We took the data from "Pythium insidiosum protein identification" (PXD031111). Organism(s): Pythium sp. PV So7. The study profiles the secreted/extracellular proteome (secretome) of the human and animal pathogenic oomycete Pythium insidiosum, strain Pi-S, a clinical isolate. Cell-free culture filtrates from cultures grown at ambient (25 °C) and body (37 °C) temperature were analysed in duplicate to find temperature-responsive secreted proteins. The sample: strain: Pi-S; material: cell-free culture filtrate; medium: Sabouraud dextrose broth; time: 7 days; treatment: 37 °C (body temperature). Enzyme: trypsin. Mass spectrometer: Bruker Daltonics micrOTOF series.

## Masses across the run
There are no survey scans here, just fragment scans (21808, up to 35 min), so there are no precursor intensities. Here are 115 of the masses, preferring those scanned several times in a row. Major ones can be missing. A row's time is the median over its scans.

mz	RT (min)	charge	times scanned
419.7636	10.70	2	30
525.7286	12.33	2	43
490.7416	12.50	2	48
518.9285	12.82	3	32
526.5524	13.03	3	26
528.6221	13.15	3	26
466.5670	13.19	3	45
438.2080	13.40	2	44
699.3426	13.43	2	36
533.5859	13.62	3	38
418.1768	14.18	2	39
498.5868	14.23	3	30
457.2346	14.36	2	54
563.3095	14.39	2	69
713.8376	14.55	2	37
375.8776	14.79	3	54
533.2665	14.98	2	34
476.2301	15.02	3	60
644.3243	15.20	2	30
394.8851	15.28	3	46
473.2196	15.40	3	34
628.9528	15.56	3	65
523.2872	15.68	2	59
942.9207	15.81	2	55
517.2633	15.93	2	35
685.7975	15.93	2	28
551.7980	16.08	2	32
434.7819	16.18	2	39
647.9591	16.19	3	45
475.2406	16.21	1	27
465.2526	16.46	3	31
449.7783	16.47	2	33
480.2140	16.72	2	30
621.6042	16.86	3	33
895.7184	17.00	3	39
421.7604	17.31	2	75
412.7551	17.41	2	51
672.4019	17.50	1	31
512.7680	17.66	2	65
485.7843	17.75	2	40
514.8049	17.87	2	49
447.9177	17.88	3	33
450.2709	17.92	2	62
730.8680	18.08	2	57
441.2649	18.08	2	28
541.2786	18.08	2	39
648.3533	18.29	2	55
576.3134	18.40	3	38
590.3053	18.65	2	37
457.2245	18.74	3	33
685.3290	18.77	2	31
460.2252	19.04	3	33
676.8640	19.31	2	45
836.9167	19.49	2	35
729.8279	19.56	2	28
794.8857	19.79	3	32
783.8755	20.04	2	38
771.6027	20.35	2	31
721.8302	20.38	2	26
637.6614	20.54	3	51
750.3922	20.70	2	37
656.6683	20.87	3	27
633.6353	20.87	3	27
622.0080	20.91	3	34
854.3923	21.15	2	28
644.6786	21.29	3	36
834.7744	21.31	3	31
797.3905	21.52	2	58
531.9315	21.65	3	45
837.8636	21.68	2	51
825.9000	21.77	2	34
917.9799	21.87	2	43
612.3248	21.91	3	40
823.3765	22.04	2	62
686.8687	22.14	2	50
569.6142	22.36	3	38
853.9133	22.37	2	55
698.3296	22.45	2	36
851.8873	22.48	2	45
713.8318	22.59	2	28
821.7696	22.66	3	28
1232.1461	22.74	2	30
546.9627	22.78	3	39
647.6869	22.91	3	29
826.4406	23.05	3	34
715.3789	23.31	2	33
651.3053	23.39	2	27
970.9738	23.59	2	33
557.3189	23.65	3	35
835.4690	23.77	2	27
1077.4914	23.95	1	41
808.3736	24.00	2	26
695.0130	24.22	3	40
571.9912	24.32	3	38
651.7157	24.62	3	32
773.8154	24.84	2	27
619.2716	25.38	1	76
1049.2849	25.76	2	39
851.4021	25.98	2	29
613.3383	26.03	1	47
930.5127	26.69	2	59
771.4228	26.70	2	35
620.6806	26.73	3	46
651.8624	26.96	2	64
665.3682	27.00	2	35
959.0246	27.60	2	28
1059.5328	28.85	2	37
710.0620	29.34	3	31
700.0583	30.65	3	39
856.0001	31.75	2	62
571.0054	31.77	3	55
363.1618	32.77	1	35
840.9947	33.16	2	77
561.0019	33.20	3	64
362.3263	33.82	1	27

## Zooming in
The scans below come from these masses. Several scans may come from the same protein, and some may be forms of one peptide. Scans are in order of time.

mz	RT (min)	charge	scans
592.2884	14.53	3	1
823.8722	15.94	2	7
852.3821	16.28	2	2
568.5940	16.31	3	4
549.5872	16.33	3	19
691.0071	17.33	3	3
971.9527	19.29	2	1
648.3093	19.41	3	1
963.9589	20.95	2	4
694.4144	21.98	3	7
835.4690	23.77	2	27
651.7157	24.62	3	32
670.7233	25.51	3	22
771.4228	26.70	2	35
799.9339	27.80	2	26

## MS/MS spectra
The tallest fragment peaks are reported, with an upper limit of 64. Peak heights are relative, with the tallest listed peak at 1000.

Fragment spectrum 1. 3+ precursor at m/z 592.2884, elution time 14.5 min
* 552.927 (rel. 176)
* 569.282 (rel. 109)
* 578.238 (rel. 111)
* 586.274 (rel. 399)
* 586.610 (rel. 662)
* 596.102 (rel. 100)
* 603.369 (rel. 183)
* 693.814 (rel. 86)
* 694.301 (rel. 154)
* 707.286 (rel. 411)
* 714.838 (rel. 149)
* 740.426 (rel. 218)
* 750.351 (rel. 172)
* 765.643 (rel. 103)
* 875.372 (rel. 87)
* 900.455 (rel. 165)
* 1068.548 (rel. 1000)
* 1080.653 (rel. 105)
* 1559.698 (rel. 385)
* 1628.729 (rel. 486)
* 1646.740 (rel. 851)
Annotated peaks: 1068.548 y9, 1646.740 y14, 586.610 parent-NH3+++, 1628.729 b14, 707.286 b6, 586.274 parent-H2O+++, 740.426 y6, 603.369 y5, 750.351 b13++, 900.455 y7, 714.838 y12++, 578.238 b5, 875.372 b8, 693.814 b12++
Match: KAM[Oxidation]C[Carbamidomethyl]AEPAC[Carbamidomethyl]HTLIEK
Probability: 0.99

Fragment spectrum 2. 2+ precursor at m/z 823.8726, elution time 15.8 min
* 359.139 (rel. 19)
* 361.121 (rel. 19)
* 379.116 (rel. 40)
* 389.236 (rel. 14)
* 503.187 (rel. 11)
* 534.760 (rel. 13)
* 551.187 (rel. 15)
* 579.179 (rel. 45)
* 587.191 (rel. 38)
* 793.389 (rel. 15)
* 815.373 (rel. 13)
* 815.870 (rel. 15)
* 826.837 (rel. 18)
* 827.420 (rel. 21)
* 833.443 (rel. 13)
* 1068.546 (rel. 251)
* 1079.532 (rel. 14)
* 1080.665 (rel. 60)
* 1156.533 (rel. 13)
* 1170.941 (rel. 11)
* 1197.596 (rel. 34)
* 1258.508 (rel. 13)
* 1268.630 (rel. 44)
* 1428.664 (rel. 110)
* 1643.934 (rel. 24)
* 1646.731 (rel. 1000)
Annotated peaks: 1646.731 parent, 1068.546 y9, 1428.664 y12, 1268.630 y11, 379.116 b3, 1197.596 y10, 361.121 C[Carbamidomethyl]AE internal, 815.870 parent-NH3++ isotope, 389.236 y3, 1258.508 b11, 815.373 parent-NH3++
Match: AM[Oxidation]C[Carbamidomethyl]AEPAC[Carbamidomethyl]HTLIEK
Probability: 0.90

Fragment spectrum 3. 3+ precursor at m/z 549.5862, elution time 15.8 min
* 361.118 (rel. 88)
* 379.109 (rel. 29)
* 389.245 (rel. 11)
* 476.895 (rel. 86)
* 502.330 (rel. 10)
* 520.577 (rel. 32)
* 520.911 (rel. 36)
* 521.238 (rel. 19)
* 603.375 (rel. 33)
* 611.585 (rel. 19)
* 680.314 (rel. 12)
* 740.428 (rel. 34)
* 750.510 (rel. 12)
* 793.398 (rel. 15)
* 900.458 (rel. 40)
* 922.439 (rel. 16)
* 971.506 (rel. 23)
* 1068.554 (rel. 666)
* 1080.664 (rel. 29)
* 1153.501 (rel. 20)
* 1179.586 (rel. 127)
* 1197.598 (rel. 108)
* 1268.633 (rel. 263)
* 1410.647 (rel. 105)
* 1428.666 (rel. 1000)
The same neutral mass as scan 2, in a different charge state and at about the same time. The peaks in common include that scan's b3, y3, y9, y10, y11 and y12.
Annotated peaks: 1428.666 y12, 1068.554 y9, 1268.633 y11, 1179.586 y10-H2O, 1197.598 y10, 1410.647 y12-H2O, 361.118 C[Carbamidomethyl]AE internal, 476.895 y12+++, 900.458 y7, 740.428 y6, 603.375 y5, 379.109 b3, 971.506 y8, 389.245 y3, 502.330 y4
Match: AM[Oxidation]C[Carbamidomethyl]AEPAC[Carbamidomethyl]HTLIEK
Probability: 0.99

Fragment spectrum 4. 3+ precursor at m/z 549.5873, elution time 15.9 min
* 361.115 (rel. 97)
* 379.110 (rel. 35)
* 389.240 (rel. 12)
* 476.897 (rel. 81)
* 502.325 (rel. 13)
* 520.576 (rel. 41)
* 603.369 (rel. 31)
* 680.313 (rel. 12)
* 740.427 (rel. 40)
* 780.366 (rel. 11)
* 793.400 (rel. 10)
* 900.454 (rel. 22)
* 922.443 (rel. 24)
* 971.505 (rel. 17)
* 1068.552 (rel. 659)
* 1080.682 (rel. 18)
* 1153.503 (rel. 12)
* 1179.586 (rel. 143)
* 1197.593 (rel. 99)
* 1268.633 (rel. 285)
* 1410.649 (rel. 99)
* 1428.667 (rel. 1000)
Same precursor as scan 3 and at about the same time. Recurring here: scan 3's y5, y6, y7, y8, y9, y10, y11 and y12.
Annotated peaks: 1428.667 y12, 1068.552 y9, 1268.633 y11, 1179.586 y10-H2O, 1197.593 y10, 1410.649 y12-H2O, 361.115 C[Carbamidomethyl]AE internal, 740.427 y6, 379.110 b3, 603.369 y5, 900.454 y7, 971.505 y8, 502.325 y4, 389.240 y3
Match: AM[Oxidation]C[Carbamidomethyl]AEPAC[Carbamidomethyl]HTLIEK
Probability: 0.99

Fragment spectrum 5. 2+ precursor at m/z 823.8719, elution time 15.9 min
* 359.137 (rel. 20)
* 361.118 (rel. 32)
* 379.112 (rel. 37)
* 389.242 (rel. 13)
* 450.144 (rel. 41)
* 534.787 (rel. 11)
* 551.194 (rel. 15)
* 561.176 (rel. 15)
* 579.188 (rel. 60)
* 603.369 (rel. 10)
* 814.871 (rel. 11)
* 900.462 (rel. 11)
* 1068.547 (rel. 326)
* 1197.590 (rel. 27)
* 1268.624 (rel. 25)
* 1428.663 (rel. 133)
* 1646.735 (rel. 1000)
The same precursor as scan 2 and at about the same time. The peaks in common include scan 2's b3, y3, y9, y10, y11 and y12.
Annotated peaks: 1646.735 parent, 1068.547 y9, 1428.663 y12, 579.188 b5, 450.144 b4, 379.112 b3, 361.118 C[Carbamidomethyl]AE internal, 1197.590 y10, 1268.624 y11, 551.194 a5, 561.176 b5-H2O, 389.242 y3, 534.787 y9++, 900.462 y7, 814.871 parent-H2O++, 603.369 y5
Match: AM[Oxidation]C[Carbamidomethyl]AEPAC[Carbamidomethyl]HTLIEK
Probability: 0.99

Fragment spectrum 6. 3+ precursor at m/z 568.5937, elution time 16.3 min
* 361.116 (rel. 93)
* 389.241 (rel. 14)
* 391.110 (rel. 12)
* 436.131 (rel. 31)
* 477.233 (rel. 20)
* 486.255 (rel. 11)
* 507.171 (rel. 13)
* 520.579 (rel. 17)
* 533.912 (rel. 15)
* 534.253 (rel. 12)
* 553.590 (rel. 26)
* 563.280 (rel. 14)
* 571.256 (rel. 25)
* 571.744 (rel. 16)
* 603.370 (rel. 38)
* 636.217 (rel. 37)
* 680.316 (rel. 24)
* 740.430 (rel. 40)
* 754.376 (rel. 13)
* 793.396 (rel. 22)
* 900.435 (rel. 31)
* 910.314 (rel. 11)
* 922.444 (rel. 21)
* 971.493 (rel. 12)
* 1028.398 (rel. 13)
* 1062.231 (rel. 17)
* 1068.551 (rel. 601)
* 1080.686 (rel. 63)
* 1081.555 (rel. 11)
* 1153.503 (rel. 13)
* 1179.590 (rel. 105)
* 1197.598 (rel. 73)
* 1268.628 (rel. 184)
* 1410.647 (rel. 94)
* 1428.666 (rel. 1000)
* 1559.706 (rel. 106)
Relative to scan 4, the neutral mass is about 57.02 Da heavier. Shared peaks include that scan's y3, y5, y6, y8, y9, y10, y11 and y12. Moved by the same mass: scan 4's b3 to 436.131.
Annotated peaks: 1428.666 y12, 1068.551 y9, 1268.628 y11, 1179.590 y10-H2O, 1410.647 y12-H2O, 361.116 C[Carbamidomethyl]AE internal, 1197.598 y10, 740.430 y6, 603.370 y5, 636.217 b5, 436.131 b3, 680.316 PAC[Carbamidomethyl]HTL internal, 389.241 y3, 507.171 b4, 971.493 y8, 486.255 y8++
Match: [Carbamidomethyl]-AM[Oxidation]C[Carbamidomethyl]AEPAC[Carbamidomethyl]HTLIEK
Probability: 0.85

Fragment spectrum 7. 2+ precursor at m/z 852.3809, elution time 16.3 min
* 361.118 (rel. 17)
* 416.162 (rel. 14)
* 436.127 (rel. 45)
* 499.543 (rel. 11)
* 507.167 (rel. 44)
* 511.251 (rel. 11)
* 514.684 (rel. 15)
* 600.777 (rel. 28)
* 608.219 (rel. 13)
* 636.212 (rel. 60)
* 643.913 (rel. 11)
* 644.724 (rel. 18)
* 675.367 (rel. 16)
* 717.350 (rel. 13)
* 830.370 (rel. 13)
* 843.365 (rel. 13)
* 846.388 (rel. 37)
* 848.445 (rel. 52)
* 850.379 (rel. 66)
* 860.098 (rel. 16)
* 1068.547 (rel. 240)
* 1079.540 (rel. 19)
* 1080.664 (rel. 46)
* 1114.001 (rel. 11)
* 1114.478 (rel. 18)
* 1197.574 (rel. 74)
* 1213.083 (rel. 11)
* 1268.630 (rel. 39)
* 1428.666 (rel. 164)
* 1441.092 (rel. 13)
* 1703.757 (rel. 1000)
Annotated peaks: 1703.757 parent, 1068.547 y9, 1428.666 y12, 1197.574 y10, 636.212 b5, 436.127 b3, 507.167 b4, 1268.630 y11, 361.118 C[Carbamidomethyl]AE internal, 843.365 parent-H2O++, 608.219 a5
Match: [Carbamidomethyl]-AM[Oxidation]C[Carbamidomethyl]AEPAC[Carbamidomethyl]HTLIEK
Probability: 0.40

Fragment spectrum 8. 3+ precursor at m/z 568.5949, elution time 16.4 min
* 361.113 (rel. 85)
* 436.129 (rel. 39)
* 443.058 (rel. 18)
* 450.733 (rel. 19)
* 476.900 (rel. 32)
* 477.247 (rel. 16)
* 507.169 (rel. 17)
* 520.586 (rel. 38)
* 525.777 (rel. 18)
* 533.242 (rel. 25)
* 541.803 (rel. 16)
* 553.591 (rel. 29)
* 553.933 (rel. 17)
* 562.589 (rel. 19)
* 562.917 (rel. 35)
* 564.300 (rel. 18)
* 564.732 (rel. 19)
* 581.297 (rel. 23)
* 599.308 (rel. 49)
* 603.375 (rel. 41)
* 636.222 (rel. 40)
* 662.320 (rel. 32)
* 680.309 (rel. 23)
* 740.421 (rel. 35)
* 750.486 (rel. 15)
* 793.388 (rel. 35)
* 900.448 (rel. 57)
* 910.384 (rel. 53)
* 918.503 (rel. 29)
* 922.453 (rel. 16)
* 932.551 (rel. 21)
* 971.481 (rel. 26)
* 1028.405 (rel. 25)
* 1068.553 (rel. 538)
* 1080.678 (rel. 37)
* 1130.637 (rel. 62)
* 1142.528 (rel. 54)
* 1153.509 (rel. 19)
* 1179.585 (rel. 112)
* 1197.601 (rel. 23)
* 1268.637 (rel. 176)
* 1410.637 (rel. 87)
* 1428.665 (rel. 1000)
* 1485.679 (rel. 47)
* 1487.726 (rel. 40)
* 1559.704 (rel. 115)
Same precursor as scan 6 and at about the same time. Shared peaks include scan 6's b5, y5, y6, y8, y9, y10, y11 and y12.
Annotated peaks: 1428.665 y12, 1068.553 y9, 1268.637 y11, 1179.585 y10-H2O, 1410.637 y12-H2O, 900.448 y7, 599.308 y10++, 603.375 y5, 636.222 b5, 436.129 b3, 740.421 y6, 562.917 parent-NH3+++, 971.481 y8, 1197.601 y10, 450.733 y7++, 562.589 parent-H2O+++, 525.777 y9-H2O++, 507.169 b4, 477.247 y8-H2O++
Match: [Carbamidomethyl]-AM[Oxidation]C[Carbamidomethyl]AEPAC[Carbamidomethyl]HTLIEK
Probability: 0.85

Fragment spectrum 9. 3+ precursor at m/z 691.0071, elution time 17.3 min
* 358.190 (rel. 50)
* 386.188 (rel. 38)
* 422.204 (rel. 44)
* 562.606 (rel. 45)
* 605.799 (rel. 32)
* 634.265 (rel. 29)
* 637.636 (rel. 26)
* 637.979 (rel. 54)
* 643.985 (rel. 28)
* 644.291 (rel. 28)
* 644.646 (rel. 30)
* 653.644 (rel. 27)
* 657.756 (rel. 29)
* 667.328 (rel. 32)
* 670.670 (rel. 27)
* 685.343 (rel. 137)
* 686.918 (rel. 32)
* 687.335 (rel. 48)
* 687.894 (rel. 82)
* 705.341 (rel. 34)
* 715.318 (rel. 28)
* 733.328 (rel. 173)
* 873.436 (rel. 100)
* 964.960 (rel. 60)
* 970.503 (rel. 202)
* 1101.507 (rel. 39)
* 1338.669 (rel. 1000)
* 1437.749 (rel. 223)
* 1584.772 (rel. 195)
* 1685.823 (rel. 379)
Annotated peaks: 1338.669 y12, 1685.823 y15, 1437.749 y13, 970.503 y8, 1584.772 y14, 733.328 b7, 873.436 y7, 964.960 y17++, 358.190 a4, 1101.507 b11, 386.188 b4, 705.341 a7, 667.328 y18+++, 634.265 b6, 715.318 b7-H2O
Match: AAGWTM[Oxidation]VPPSSPPTDEQRK
Probability: 0.90

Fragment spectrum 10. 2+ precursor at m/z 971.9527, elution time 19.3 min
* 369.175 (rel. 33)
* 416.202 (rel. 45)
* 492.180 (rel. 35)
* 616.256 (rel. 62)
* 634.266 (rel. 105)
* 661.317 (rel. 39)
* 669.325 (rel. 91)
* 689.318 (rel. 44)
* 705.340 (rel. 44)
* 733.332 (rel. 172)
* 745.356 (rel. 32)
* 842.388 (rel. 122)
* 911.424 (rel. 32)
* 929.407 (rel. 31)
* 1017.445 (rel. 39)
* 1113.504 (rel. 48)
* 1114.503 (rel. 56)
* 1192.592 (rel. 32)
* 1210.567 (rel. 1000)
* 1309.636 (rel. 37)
Compared with scan 9, the neutral mass is about 128.11 Da lighter. The peaks in common include scan 9's b6 and b7. Moved by the same mass: that scan's y8 to 842.388 (y7 here), y12 to 1210.567 (y11 here), y13 to 1309.636 (y12 here).
Annotated peaks: 1210.567 y11, 733.332 b7, 842.388 y7, 634.266 b6, 616.256 b6-H2O, 1114.503 y10 isotope, 1113.504 y10, 705.340 a7, 1309.636 y12, 369.175 PPSS internal, 745.356 y6, 911.424 y8-H2O
Match: AAGWTM[Oxidation]VPPSSPPTDEQR
Probability: 0.85

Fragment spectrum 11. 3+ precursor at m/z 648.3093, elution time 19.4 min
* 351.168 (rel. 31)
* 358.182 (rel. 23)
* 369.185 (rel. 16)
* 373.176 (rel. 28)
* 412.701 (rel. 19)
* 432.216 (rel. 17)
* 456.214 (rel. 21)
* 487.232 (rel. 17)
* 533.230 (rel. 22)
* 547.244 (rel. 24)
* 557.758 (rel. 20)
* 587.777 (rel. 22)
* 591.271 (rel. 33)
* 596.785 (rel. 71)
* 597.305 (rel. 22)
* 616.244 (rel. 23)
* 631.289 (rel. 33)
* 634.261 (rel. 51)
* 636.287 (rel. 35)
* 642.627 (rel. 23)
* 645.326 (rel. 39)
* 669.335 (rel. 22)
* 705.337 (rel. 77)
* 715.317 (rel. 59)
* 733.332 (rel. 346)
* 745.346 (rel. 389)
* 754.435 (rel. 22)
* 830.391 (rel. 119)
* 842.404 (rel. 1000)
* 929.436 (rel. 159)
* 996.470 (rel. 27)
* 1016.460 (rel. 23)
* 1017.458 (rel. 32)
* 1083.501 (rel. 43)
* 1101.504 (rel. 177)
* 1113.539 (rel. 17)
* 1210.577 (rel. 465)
The same neutral mass as scan 10, in a different charge state and at about the same time. Shared peaks include that scan's b6, b7, y6, y7 and y11.
Annotated peaks: 842.404 y7, 1210.577 y11, 745.346 y6, 733.332 b7, 1101.504 b11, 929.436 y8, 830.391 b8, 705.337 a7, 596.785 y11-H2O++, 715.317 b7-H2O, 634.261 b6, 1083.501 b11-H2O, 373.176 y6++, 996.470 b10-H2O, 547.244 y4, 1016.460 y9, 642.627 parent-NH3+++, 616.244 b6-H2O, 669.335 b7-CH4SO, 456.214 y8-H2O++, 412.701 y7-H2O++, 432.216 y3, 1113.539 y10, 487.232 b5
Match: AAGWTM[Oxidation]VPPSSPPTDEQR
Probability: 0.99

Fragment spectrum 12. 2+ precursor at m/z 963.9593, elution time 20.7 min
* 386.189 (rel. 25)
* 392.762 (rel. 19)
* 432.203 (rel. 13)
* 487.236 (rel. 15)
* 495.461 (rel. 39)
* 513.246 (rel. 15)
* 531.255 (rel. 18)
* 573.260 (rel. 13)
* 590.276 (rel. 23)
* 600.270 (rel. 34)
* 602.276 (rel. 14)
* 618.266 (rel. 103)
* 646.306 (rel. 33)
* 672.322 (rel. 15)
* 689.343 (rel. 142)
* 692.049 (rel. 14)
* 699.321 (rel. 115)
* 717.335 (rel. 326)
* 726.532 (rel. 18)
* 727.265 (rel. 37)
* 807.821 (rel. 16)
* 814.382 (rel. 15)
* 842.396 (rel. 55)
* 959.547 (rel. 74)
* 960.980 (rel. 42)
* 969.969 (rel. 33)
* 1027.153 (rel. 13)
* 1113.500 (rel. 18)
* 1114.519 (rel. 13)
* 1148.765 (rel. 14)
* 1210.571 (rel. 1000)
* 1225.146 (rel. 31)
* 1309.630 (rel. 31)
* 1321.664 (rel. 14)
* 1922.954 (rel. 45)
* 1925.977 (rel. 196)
Relative to scan 10, the neutral mass is about 15.99 Da lighter. Recurring here: that scan's y7, y10, y11 and y12. Shifted by that mass: that scan's b6 to 618.266, b7 to 717.335.
Annotated peaks: 1210.571 y11, 717.335 b7, 689.343 a7, 699.321 b7-H2O, 618.266 b6, 842.396 y7, 600.270 b6-H2O, 646.306 y12-H2O++, 1309.630 y12, 386.189 b4, 590.276 a6, 1113.500 y10, 487.236 b5, 814.382 b8
Match: AAGWTMVPPSSPPTDEQR
Probability: 0.90

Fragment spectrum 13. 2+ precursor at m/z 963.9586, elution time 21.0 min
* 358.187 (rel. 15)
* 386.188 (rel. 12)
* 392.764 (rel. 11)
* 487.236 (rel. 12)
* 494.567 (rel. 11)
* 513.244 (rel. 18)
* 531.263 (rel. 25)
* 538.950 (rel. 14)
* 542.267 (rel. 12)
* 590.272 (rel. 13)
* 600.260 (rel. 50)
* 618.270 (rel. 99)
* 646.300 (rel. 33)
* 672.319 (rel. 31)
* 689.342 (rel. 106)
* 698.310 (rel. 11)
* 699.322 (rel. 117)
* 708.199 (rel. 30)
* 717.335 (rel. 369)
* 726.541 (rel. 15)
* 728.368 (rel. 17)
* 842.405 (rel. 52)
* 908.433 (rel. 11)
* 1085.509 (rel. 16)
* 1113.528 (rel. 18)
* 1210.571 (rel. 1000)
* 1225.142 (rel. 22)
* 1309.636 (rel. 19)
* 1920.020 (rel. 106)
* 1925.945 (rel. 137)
The same precursor as scan 12 and at about the same time. Recurring here: that scan's b4, b5, b6, b7, y7, y11 and y12.
Annotated peaks: 1210.571 y11, 717.335 b7, 699.322 b7-H2O, 689.342 a7, 618.270 b6, 842.405 y7, 600.260 b6-H2O, 1309.636 y12, 1113.528 y10, 1085.509 b11, 358.187 a4, 590.272 a6, 487.236 b5, 386.188 b4
Match: AAGWTMVPPSSPPTDEQR
Probability: 0.90

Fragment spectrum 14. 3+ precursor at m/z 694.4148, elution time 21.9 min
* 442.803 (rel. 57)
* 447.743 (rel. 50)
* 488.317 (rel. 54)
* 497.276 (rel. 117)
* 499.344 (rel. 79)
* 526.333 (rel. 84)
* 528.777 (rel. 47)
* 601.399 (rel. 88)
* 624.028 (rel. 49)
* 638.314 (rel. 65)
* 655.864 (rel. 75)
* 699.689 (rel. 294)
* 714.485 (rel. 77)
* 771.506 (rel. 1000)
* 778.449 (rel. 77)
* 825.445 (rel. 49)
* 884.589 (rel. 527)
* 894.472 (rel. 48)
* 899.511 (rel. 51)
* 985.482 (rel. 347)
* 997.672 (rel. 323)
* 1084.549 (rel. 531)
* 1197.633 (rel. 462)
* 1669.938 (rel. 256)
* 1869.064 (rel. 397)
Annotated peaks: 1869.064 y17, 985.482 b9, 1669.938 y15, 601.399 y5, 526.333 b5, 778.449 y14++, 488.317 y4, 899.511 y16++, 825.445 b8
Match: VLAKNPSDC[Carbamidomethyl]LLLGVLNVKK
Probability: 0.90

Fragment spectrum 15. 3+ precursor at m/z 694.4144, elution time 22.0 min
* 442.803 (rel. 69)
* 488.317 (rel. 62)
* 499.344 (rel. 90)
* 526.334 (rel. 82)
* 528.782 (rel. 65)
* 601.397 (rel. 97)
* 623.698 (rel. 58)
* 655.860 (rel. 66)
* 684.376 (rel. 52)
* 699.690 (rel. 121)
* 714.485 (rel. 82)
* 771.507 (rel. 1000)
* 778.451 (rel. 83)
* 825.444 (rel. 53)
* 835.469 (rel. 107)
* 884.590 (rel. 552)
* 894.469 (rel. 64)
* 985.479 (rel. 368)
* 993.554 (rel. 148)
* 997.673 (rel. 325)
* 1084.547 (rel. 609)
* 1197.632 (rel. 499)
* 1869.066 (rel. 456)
The same precursor as scan 14 and at about the same time. Shared peaks include scan 14's b5, b8, b9, y4, y5, y14++ and y17.
Annotated peaks: 1869.066 y17, 985.479 b9, 835.469 y15++, 601.397 y5, 778.451 y14++, 526.334 b5, 488.317 y4, 825.444 b8
Match: VLAKNPSDC[Carbamidomethyl]LLLGVLNVKK
Probability: 0.90

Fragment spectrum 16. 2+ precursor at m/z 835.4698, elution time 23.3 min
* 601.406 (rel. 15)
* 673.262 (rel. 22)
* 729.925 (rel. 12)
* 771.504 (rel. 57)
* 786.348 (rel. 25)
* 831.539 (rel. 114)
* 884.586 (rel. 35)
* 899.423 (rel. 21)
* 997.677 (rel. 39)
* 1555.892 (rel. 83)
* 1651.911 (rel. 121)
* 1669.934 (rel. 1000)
Annotated peaks: 1669.934 parent, 1555.892 y14, 601.406 y5, 729.925 y13++
Match: NPSDC[Carbamidomethyl]LLLGVLNVKK
Probability: 0.60

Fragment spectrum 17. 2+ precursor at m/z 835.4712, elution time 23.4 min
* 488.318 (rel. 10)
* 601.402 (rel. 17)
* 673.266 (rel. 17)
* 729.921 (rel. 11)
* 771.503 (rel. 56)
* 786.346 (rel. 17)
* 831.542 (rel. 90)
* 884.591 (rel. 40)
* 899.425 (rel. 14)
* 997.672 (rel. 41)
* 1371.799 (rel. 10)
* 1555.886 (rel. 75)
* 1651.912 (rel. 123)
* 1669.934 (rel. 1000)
Annotated peaks: 1669.934 parent, 1555.886 y14, 601.402 y5, 729.921 y13++, 488.318 y4, 1371.799 y12
Match: NPSDC[Carbamidomethyl]LLLGVLNVKK
Probability: 0.90

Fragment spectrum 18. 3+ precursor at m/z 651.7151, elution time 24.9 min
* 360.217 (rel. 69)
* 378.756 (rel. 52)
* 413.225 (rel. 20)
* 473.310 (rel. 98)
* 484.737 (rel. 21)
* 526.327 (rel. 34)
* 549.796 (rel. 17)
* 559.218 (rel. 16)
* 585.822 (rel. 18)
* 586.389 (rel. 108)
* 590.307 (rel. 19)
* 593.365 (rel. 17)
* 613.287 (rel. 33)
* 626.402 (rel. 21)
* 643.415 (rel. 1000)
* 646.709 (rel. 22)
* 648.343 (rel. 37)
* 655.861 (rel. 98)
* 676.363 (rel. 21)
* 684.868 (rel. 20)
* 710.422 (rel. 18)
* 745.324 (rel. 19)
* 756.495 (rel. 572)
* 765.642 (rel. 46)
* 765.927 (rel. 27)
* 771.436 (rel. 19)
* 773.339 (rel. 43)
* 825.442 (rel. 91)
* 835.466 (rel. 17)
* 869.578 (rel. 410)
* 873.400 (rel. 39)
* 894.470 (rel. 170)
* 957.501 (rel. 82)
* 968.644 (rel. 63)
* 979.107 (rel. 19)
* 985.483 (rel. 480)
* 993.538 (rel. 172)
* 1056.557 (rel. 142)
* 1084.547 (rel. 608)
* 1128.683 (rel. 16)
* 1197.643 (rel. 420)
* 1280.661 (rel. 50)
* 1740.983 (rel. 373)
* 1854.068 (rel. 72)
Relative to scan 15, the neutral mass is about 128.10 Da lighter. Recurring here: that scan's b5, b8 and b9. Shifted by that mass, divided by the ion's charge: that scan's y5 to 473.310 (y4 here), y15++ to 771.436 (y14++ here), y17 to 1740.983 (y16 here).
Annotated peaks: 985.483 b9, 1740.983 y16, 473.310 y4, 825.442 b8, 1854.068 y17, 968.644 y9, 526.327 b5, 484.737 b9-NH3++, 413.225 b8++, 771.436 y14++, 710.422 b7, 835.466 y15++, 1128.683 y10
Match: VLAKNPSDC[Carbamidomethyl]LLLGVLNVK
Probability: 0.99

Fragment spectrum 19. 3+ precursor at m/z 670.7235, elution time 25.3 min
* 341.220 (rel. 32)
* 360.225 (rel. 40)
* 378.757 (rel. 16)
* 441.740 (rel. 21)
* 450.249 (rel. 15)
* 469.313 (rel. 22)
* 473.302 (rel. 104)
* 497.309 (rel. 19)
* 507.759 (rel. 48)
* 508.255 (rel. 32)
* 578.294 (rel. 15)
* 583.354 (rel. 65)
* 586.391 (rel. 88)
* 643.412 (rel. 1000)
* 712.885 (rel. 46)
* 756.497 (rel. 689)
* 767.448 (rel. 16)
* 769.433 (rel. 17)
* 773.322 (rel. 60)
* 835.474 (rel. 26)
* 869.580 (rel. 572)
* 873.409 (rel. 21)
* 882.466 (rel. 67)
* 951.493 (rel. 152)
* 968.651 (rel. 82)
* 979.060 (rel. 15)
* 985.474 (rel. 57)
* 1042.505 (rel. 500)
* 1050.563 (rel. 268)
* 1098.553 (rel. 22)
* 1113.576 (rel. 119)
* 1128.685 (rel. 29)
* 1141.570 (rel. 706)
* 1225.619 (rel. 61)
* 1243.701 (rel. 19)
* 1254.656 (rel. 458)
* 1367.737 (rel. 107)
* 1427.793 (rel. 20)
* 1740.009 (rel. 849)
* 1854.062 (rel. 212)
Against scan 18, this peptide measures about 57.03 Da heavier. Recurring here: scan 18's y4, y9, y10, y15++ and y17. Moved by the same mass, divided by the ion's charge: scan 18's b5 to 583.354, b7 to 767.448, b8 to 882.466, b8++ to 441.740, b9 to 1042.505.
Annotated peaks: 1042.505 b9, 1854.062 y17, 473.302 y4, 968.651 y9, 882.466 b8, 583.354 b5, 360.225 y3, 341.220 b3, 1128.685 y10, 835.474 y15++, 469.313 b4, 441.740 b8++, 1427.793 y13, 1243.701 y11, 769.433 b14++, 767.448 b7, 578.294 b10++
Match: [Carbamidomethyl]-VLAKNPSDC[Carbamidomethyl]LLLGVLNVK
Probability: 0.90

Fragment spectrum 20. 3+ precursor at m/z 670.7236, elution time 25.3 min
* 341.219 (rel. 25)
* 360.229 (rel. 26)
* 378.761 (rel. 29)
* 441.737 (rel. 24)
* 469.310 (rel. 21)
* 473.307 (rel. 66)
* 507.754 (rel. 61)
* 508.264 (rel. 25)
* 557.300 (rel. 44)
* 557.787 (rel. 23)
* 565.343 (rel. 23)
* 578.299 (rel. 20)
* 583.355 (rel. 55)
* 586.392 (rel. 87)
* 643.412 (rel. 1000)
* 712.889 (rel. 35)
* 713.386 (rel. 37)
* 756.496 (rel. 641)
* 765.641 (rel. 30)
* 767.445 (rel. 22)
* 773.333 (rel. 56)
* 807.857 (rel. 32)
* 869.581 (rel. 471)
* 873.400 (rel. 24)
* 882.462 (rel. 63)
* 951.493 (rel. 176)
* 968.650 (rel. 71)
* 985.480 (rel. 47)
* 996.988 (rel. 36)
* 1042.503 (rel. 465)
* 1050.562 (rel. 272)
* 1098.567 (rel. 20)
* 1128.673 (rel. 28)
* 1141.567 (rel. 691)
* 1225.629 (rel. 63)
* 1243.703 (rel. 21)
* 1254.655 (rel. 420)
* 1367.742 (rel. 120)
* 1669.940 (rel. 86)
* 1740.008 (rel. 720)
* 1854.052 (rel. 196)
The same precursor as scan 19 and at about the same time. The peaks in common include that scan's b9, b10++, y3, y4, y9, y10, y11 and y17.
Annotated peaks: 1042.503 b9, 1854.052 y17, 1669.940 y15, 968.650 y9, 473.307 y4, 882.462 b8, 583.355 b5, 1128.673 y10, 360.229 y3, 341.219 b3, 441.737 b8++, 565.343 b5-H2O, 767.445 b7, 469.310 b4, 1243.703 y11, 578.299 b10++
Match: [Carbamidomethyl]-VLAKNPSDC[Carbamidomethyl]LLLGVLNVK
Probability: 0.90

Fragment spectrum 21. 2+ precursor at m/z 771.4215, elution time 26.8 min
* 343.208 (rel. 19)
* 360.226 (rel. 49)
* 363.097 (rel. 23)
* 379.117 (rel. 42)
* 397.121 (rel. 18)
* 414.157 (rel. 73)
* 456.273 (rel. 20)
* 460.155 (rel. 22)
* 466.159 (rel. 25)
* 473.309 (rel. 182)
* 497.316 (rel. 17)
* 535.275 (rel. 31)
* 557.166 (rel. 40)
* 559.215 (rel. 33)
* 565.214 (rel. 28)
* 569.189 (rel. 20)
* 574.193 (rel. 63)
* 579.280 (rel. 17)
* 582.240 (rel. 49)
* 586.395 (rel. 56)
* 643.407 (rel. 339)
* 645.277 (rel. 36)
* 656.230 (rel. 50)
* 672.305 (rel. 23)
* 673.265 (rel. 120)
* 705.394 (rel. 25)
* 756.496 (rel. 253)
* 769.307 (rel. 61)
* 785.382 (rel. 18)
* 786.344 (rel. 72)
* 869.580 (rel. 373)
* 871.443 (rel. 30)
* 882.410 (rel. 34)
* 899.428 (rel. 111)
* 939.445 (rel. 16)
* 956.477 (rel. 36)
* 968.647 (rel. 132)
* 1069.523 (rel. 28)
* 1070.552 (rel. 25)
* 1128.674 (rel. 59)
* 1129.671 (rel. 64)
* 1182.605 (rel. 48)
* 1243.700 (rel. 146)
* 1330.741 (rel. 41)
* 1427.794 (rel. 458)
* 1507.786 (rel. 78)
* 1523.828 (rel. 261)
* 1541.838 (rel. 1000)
Relative to scan 17, this peptide measures about 128.10 Da lighter. Moved by the same mass: scan 17's y4 to 360.226 (y3 here), y5 to 473.309 (y4 here), y12 to 1243.700 (y11 here), y14 to 1427.794 (y13 here).
Annotated peaks: 1541.838 parent, 1427.794 y13, 473.309 y4, 1243.700 y11, 968.647 y9, 414.157 b4, 1129.671 y10 isotope, 574.193 b5, 1128.674 y10, 360.226 y3, 1182.605 b11, 1330.741 y12, 557.166 b5-NH3, 1069.523 b10, 705.394 y13-H2O++, 363.097 SDC[Carbamidomethyl] internal, 456.273 y4-NH3
Match: NPSDC[Carbamidomethyl]LLLGVLNVK
Probability: 0.99

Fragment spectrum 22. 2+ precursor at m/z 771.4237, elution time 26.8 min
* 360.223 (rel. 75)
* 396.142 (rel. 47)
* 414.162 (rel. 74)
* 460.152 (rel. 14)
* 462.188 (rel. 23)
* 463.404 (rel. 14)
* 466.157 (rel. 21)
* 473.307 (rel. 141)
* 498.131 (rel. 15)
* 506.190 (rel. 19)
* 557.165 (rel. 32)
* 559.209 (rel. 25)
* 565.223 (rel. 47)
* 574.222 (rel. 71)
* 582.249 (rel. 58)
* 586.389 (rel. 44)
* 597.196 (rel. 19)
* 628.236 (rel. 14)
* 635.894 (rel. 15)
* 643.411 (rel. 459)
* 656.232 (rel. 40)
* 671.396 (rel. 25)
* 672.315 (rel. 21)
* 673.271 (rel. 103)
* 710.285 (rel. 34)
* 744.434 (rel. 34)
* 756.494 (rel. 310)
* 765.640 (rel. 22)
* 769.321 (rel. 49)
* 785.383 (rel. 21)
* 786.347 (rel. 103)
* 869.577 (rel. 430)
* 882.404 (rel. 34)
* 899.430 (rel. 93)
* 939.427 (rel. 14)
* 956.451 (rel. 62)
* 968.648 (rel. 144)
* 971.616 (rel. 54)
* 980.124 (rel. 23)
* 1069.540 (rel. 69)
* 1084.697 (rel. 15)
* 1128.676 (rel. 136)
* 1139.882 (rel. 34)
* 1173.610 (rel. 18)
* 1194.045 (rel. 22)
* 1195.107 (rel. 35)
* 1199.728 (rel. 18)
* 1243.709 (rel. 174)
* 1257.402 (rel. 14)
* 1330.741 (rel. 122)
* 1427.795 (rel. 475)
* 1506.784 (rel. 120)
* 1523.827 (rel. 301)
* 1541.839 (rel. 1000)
The same precursor as scan 21 and at about the same time. Shared peaks include that scan's b10, y3, y4, y9, y10, y11, y12 and y13.
Annotated peaks: 1541.839 parent, 1427.795 y13, 1243.709 y11, 968.648 y9, 473.307 y4, 1128.676 y10, 1330.741 y12, 360.223 y3, 414.162 b4, 1069.540 b10, 557.165 b5-NH3, 460.152 PSDC[Carbamidomethyl] internal
Match: NPSDC[Carbamidomethyl]LLLGVLNVK
Probability: 0.99

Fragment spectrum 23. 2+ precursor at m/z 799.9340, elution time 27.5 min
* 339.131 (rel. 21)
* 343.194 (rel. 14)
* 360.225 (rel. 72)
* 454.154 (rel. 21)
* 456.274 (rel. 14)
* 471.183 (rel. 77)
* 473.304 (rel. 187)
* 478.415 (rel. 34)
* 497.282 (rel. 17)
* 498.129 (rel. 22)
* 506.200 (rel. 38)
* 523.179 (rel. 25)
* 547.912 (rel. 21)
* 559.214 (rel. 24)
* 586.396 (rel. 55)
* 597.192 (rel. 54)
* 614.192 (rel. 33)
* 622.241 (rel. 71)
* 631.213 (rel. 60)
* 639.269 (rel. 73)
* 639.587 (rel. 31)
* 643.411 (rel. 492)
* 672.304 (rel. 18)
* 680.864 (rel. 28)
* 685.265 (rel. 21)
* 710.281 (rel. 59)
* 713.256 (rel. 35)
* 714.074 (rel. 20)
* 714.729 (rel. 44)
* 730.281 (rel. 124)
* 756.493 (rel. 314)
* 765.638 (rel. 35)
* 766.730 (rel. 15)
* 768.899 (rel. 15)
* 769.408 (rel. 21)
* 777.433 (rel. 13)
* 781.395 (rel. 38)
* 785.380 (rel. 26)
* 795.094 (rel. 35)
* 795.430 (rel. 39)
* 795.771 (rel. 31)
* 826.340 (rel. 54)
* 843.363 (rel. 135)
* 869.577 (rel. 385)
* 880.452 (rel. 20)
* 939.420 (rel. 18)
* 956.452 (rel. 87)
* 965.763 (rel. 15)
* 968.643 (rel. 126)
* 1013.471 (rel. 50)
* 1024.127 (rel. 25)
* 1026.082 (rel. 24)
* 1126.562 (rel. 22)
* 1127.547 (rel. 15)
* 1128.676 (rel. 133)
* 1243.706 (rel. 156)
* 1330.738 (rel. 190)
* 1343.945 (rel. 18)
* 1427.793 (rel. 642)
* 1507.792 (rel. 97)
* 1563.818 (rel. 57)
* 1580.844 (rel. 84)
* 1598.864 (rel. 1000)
Relative to scan 22, the neutral mass is about 57.02 Da heavier. The peaks in common include scan 22's y3, y4, y9, y10, y11, y12 and y13. Shifted by that mass: that scan's b4 to 471.183, b10 to 1126.562.
Annotated peaks: 1598.864 parent, 1427.793 y13, 1330.738 y12, 473.304 y4, 1243.706 y11, 1128.676 y10, 968.643 y9, 471.183 b4, 360.225 y3, 631.213 b5, 614.192 b5-NH3, 1126.562 b10, 339.131 b3-NH3, 454.154 b4-NH3, 343.194 y3-NH3, 456.274 y4-NH3
Match: [Carbamidomethyl]-NPSDC[Carbamidomethyl]LLLGVLNVK
Probability: 0.85

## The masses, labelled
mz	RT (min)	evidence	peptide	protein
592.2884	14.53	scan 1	KAM[Oxidation]C[Carbamidomethyl]AEPAC[Carbamidomethyl]HTLIEK	Elicitin (A0AAD5L9D0)
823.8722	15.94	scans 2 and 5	AM[Oxidation]C[Carbamidomethyl]AEPAC[Carbamidomethyl]HTLIEK	Elicitin (A0AAD5L9D0)
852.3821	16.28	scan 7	[Carbamidomethyl]-AM[Oxidation]C[Carbamidomethyl]AEPAC[Carbamidomethyl]HTLIEK (only a guess)	Elicitin (A0AAD5L9D0), if the peptide is right
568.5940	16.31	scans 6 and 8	[Carbamidomethyl]-AM[Oxidation]C[Carbamidomethyl]AEPAC[Carbamidomethyl]HTLIEK	Elicitin (A0AAD5L9D0)
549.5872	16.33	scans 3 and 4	AM[Oxidation]C[Carbamidomethyl]AEPAC[Carbamidomethyl]HTLIEK	Elicitin (A0AAD5L9D0)
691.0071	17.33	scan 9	AAGWTM[Oxidation]VPPSSPPTDEQRK	Elicitin (A0AAD5L9D0)
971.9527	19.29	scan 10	AAGWTM[Oxidation]VPPSSPPTDEQR	Elicitin (A0AAD5L9D0)
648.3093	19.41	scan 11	AAGWTM[Oxidation]VPPSSPPTDEQR	Elicitin (A0AAD5L9D0)
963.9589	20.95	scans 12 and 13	AAGWTMVPPSSPPTDEQR	Elicitin (A0AAD5L9D0)
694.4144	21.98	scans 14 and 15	VLAKNPSDC[Carbamidomethyl]LLLGVLNVKK	Elicitin (A0AAD5L9D0)
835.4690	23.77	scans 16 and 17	NPSDC[Carbamidomethyl]LLLGVLNVKK	Elicitin (A0AAD5L9D0)
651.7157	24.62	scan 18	VLAKNPSDC[Carbamidomethyl]LLLGVLNVK	Elicitin (A0AAD5L9D0)
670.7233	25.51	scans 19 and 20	[Carbamidomethyl]-VLAKNPSDC[Carbamidomethyl]LLLGVLNVK	Elicitin (A0AAD5L9D0)
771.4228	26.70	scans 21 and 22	NPSDC[Carbamidomethyl]LLLGVLNVK	Elicitin (A0AAD5L9D0)
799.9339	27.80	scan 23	[Carbamidomethyl]-NPSDC[Carbamidomethyl]LLLGVLNVK	Elicitin (A0AAD5L9D0)

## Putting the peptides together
- Scans 1, 2, 3, 4, 5, 6, 8, 9, 10, 11, 12, 13, 14, 15, 17, 18, 19, 20, 21, 22 and 23: 8 peptides of Elicitin (P43SY_003512, A0AAD5L9D0, Pythium insidiosum). These scans cover residues 46-97 of its 156 residues. Scans 7 and 16 may belong here too.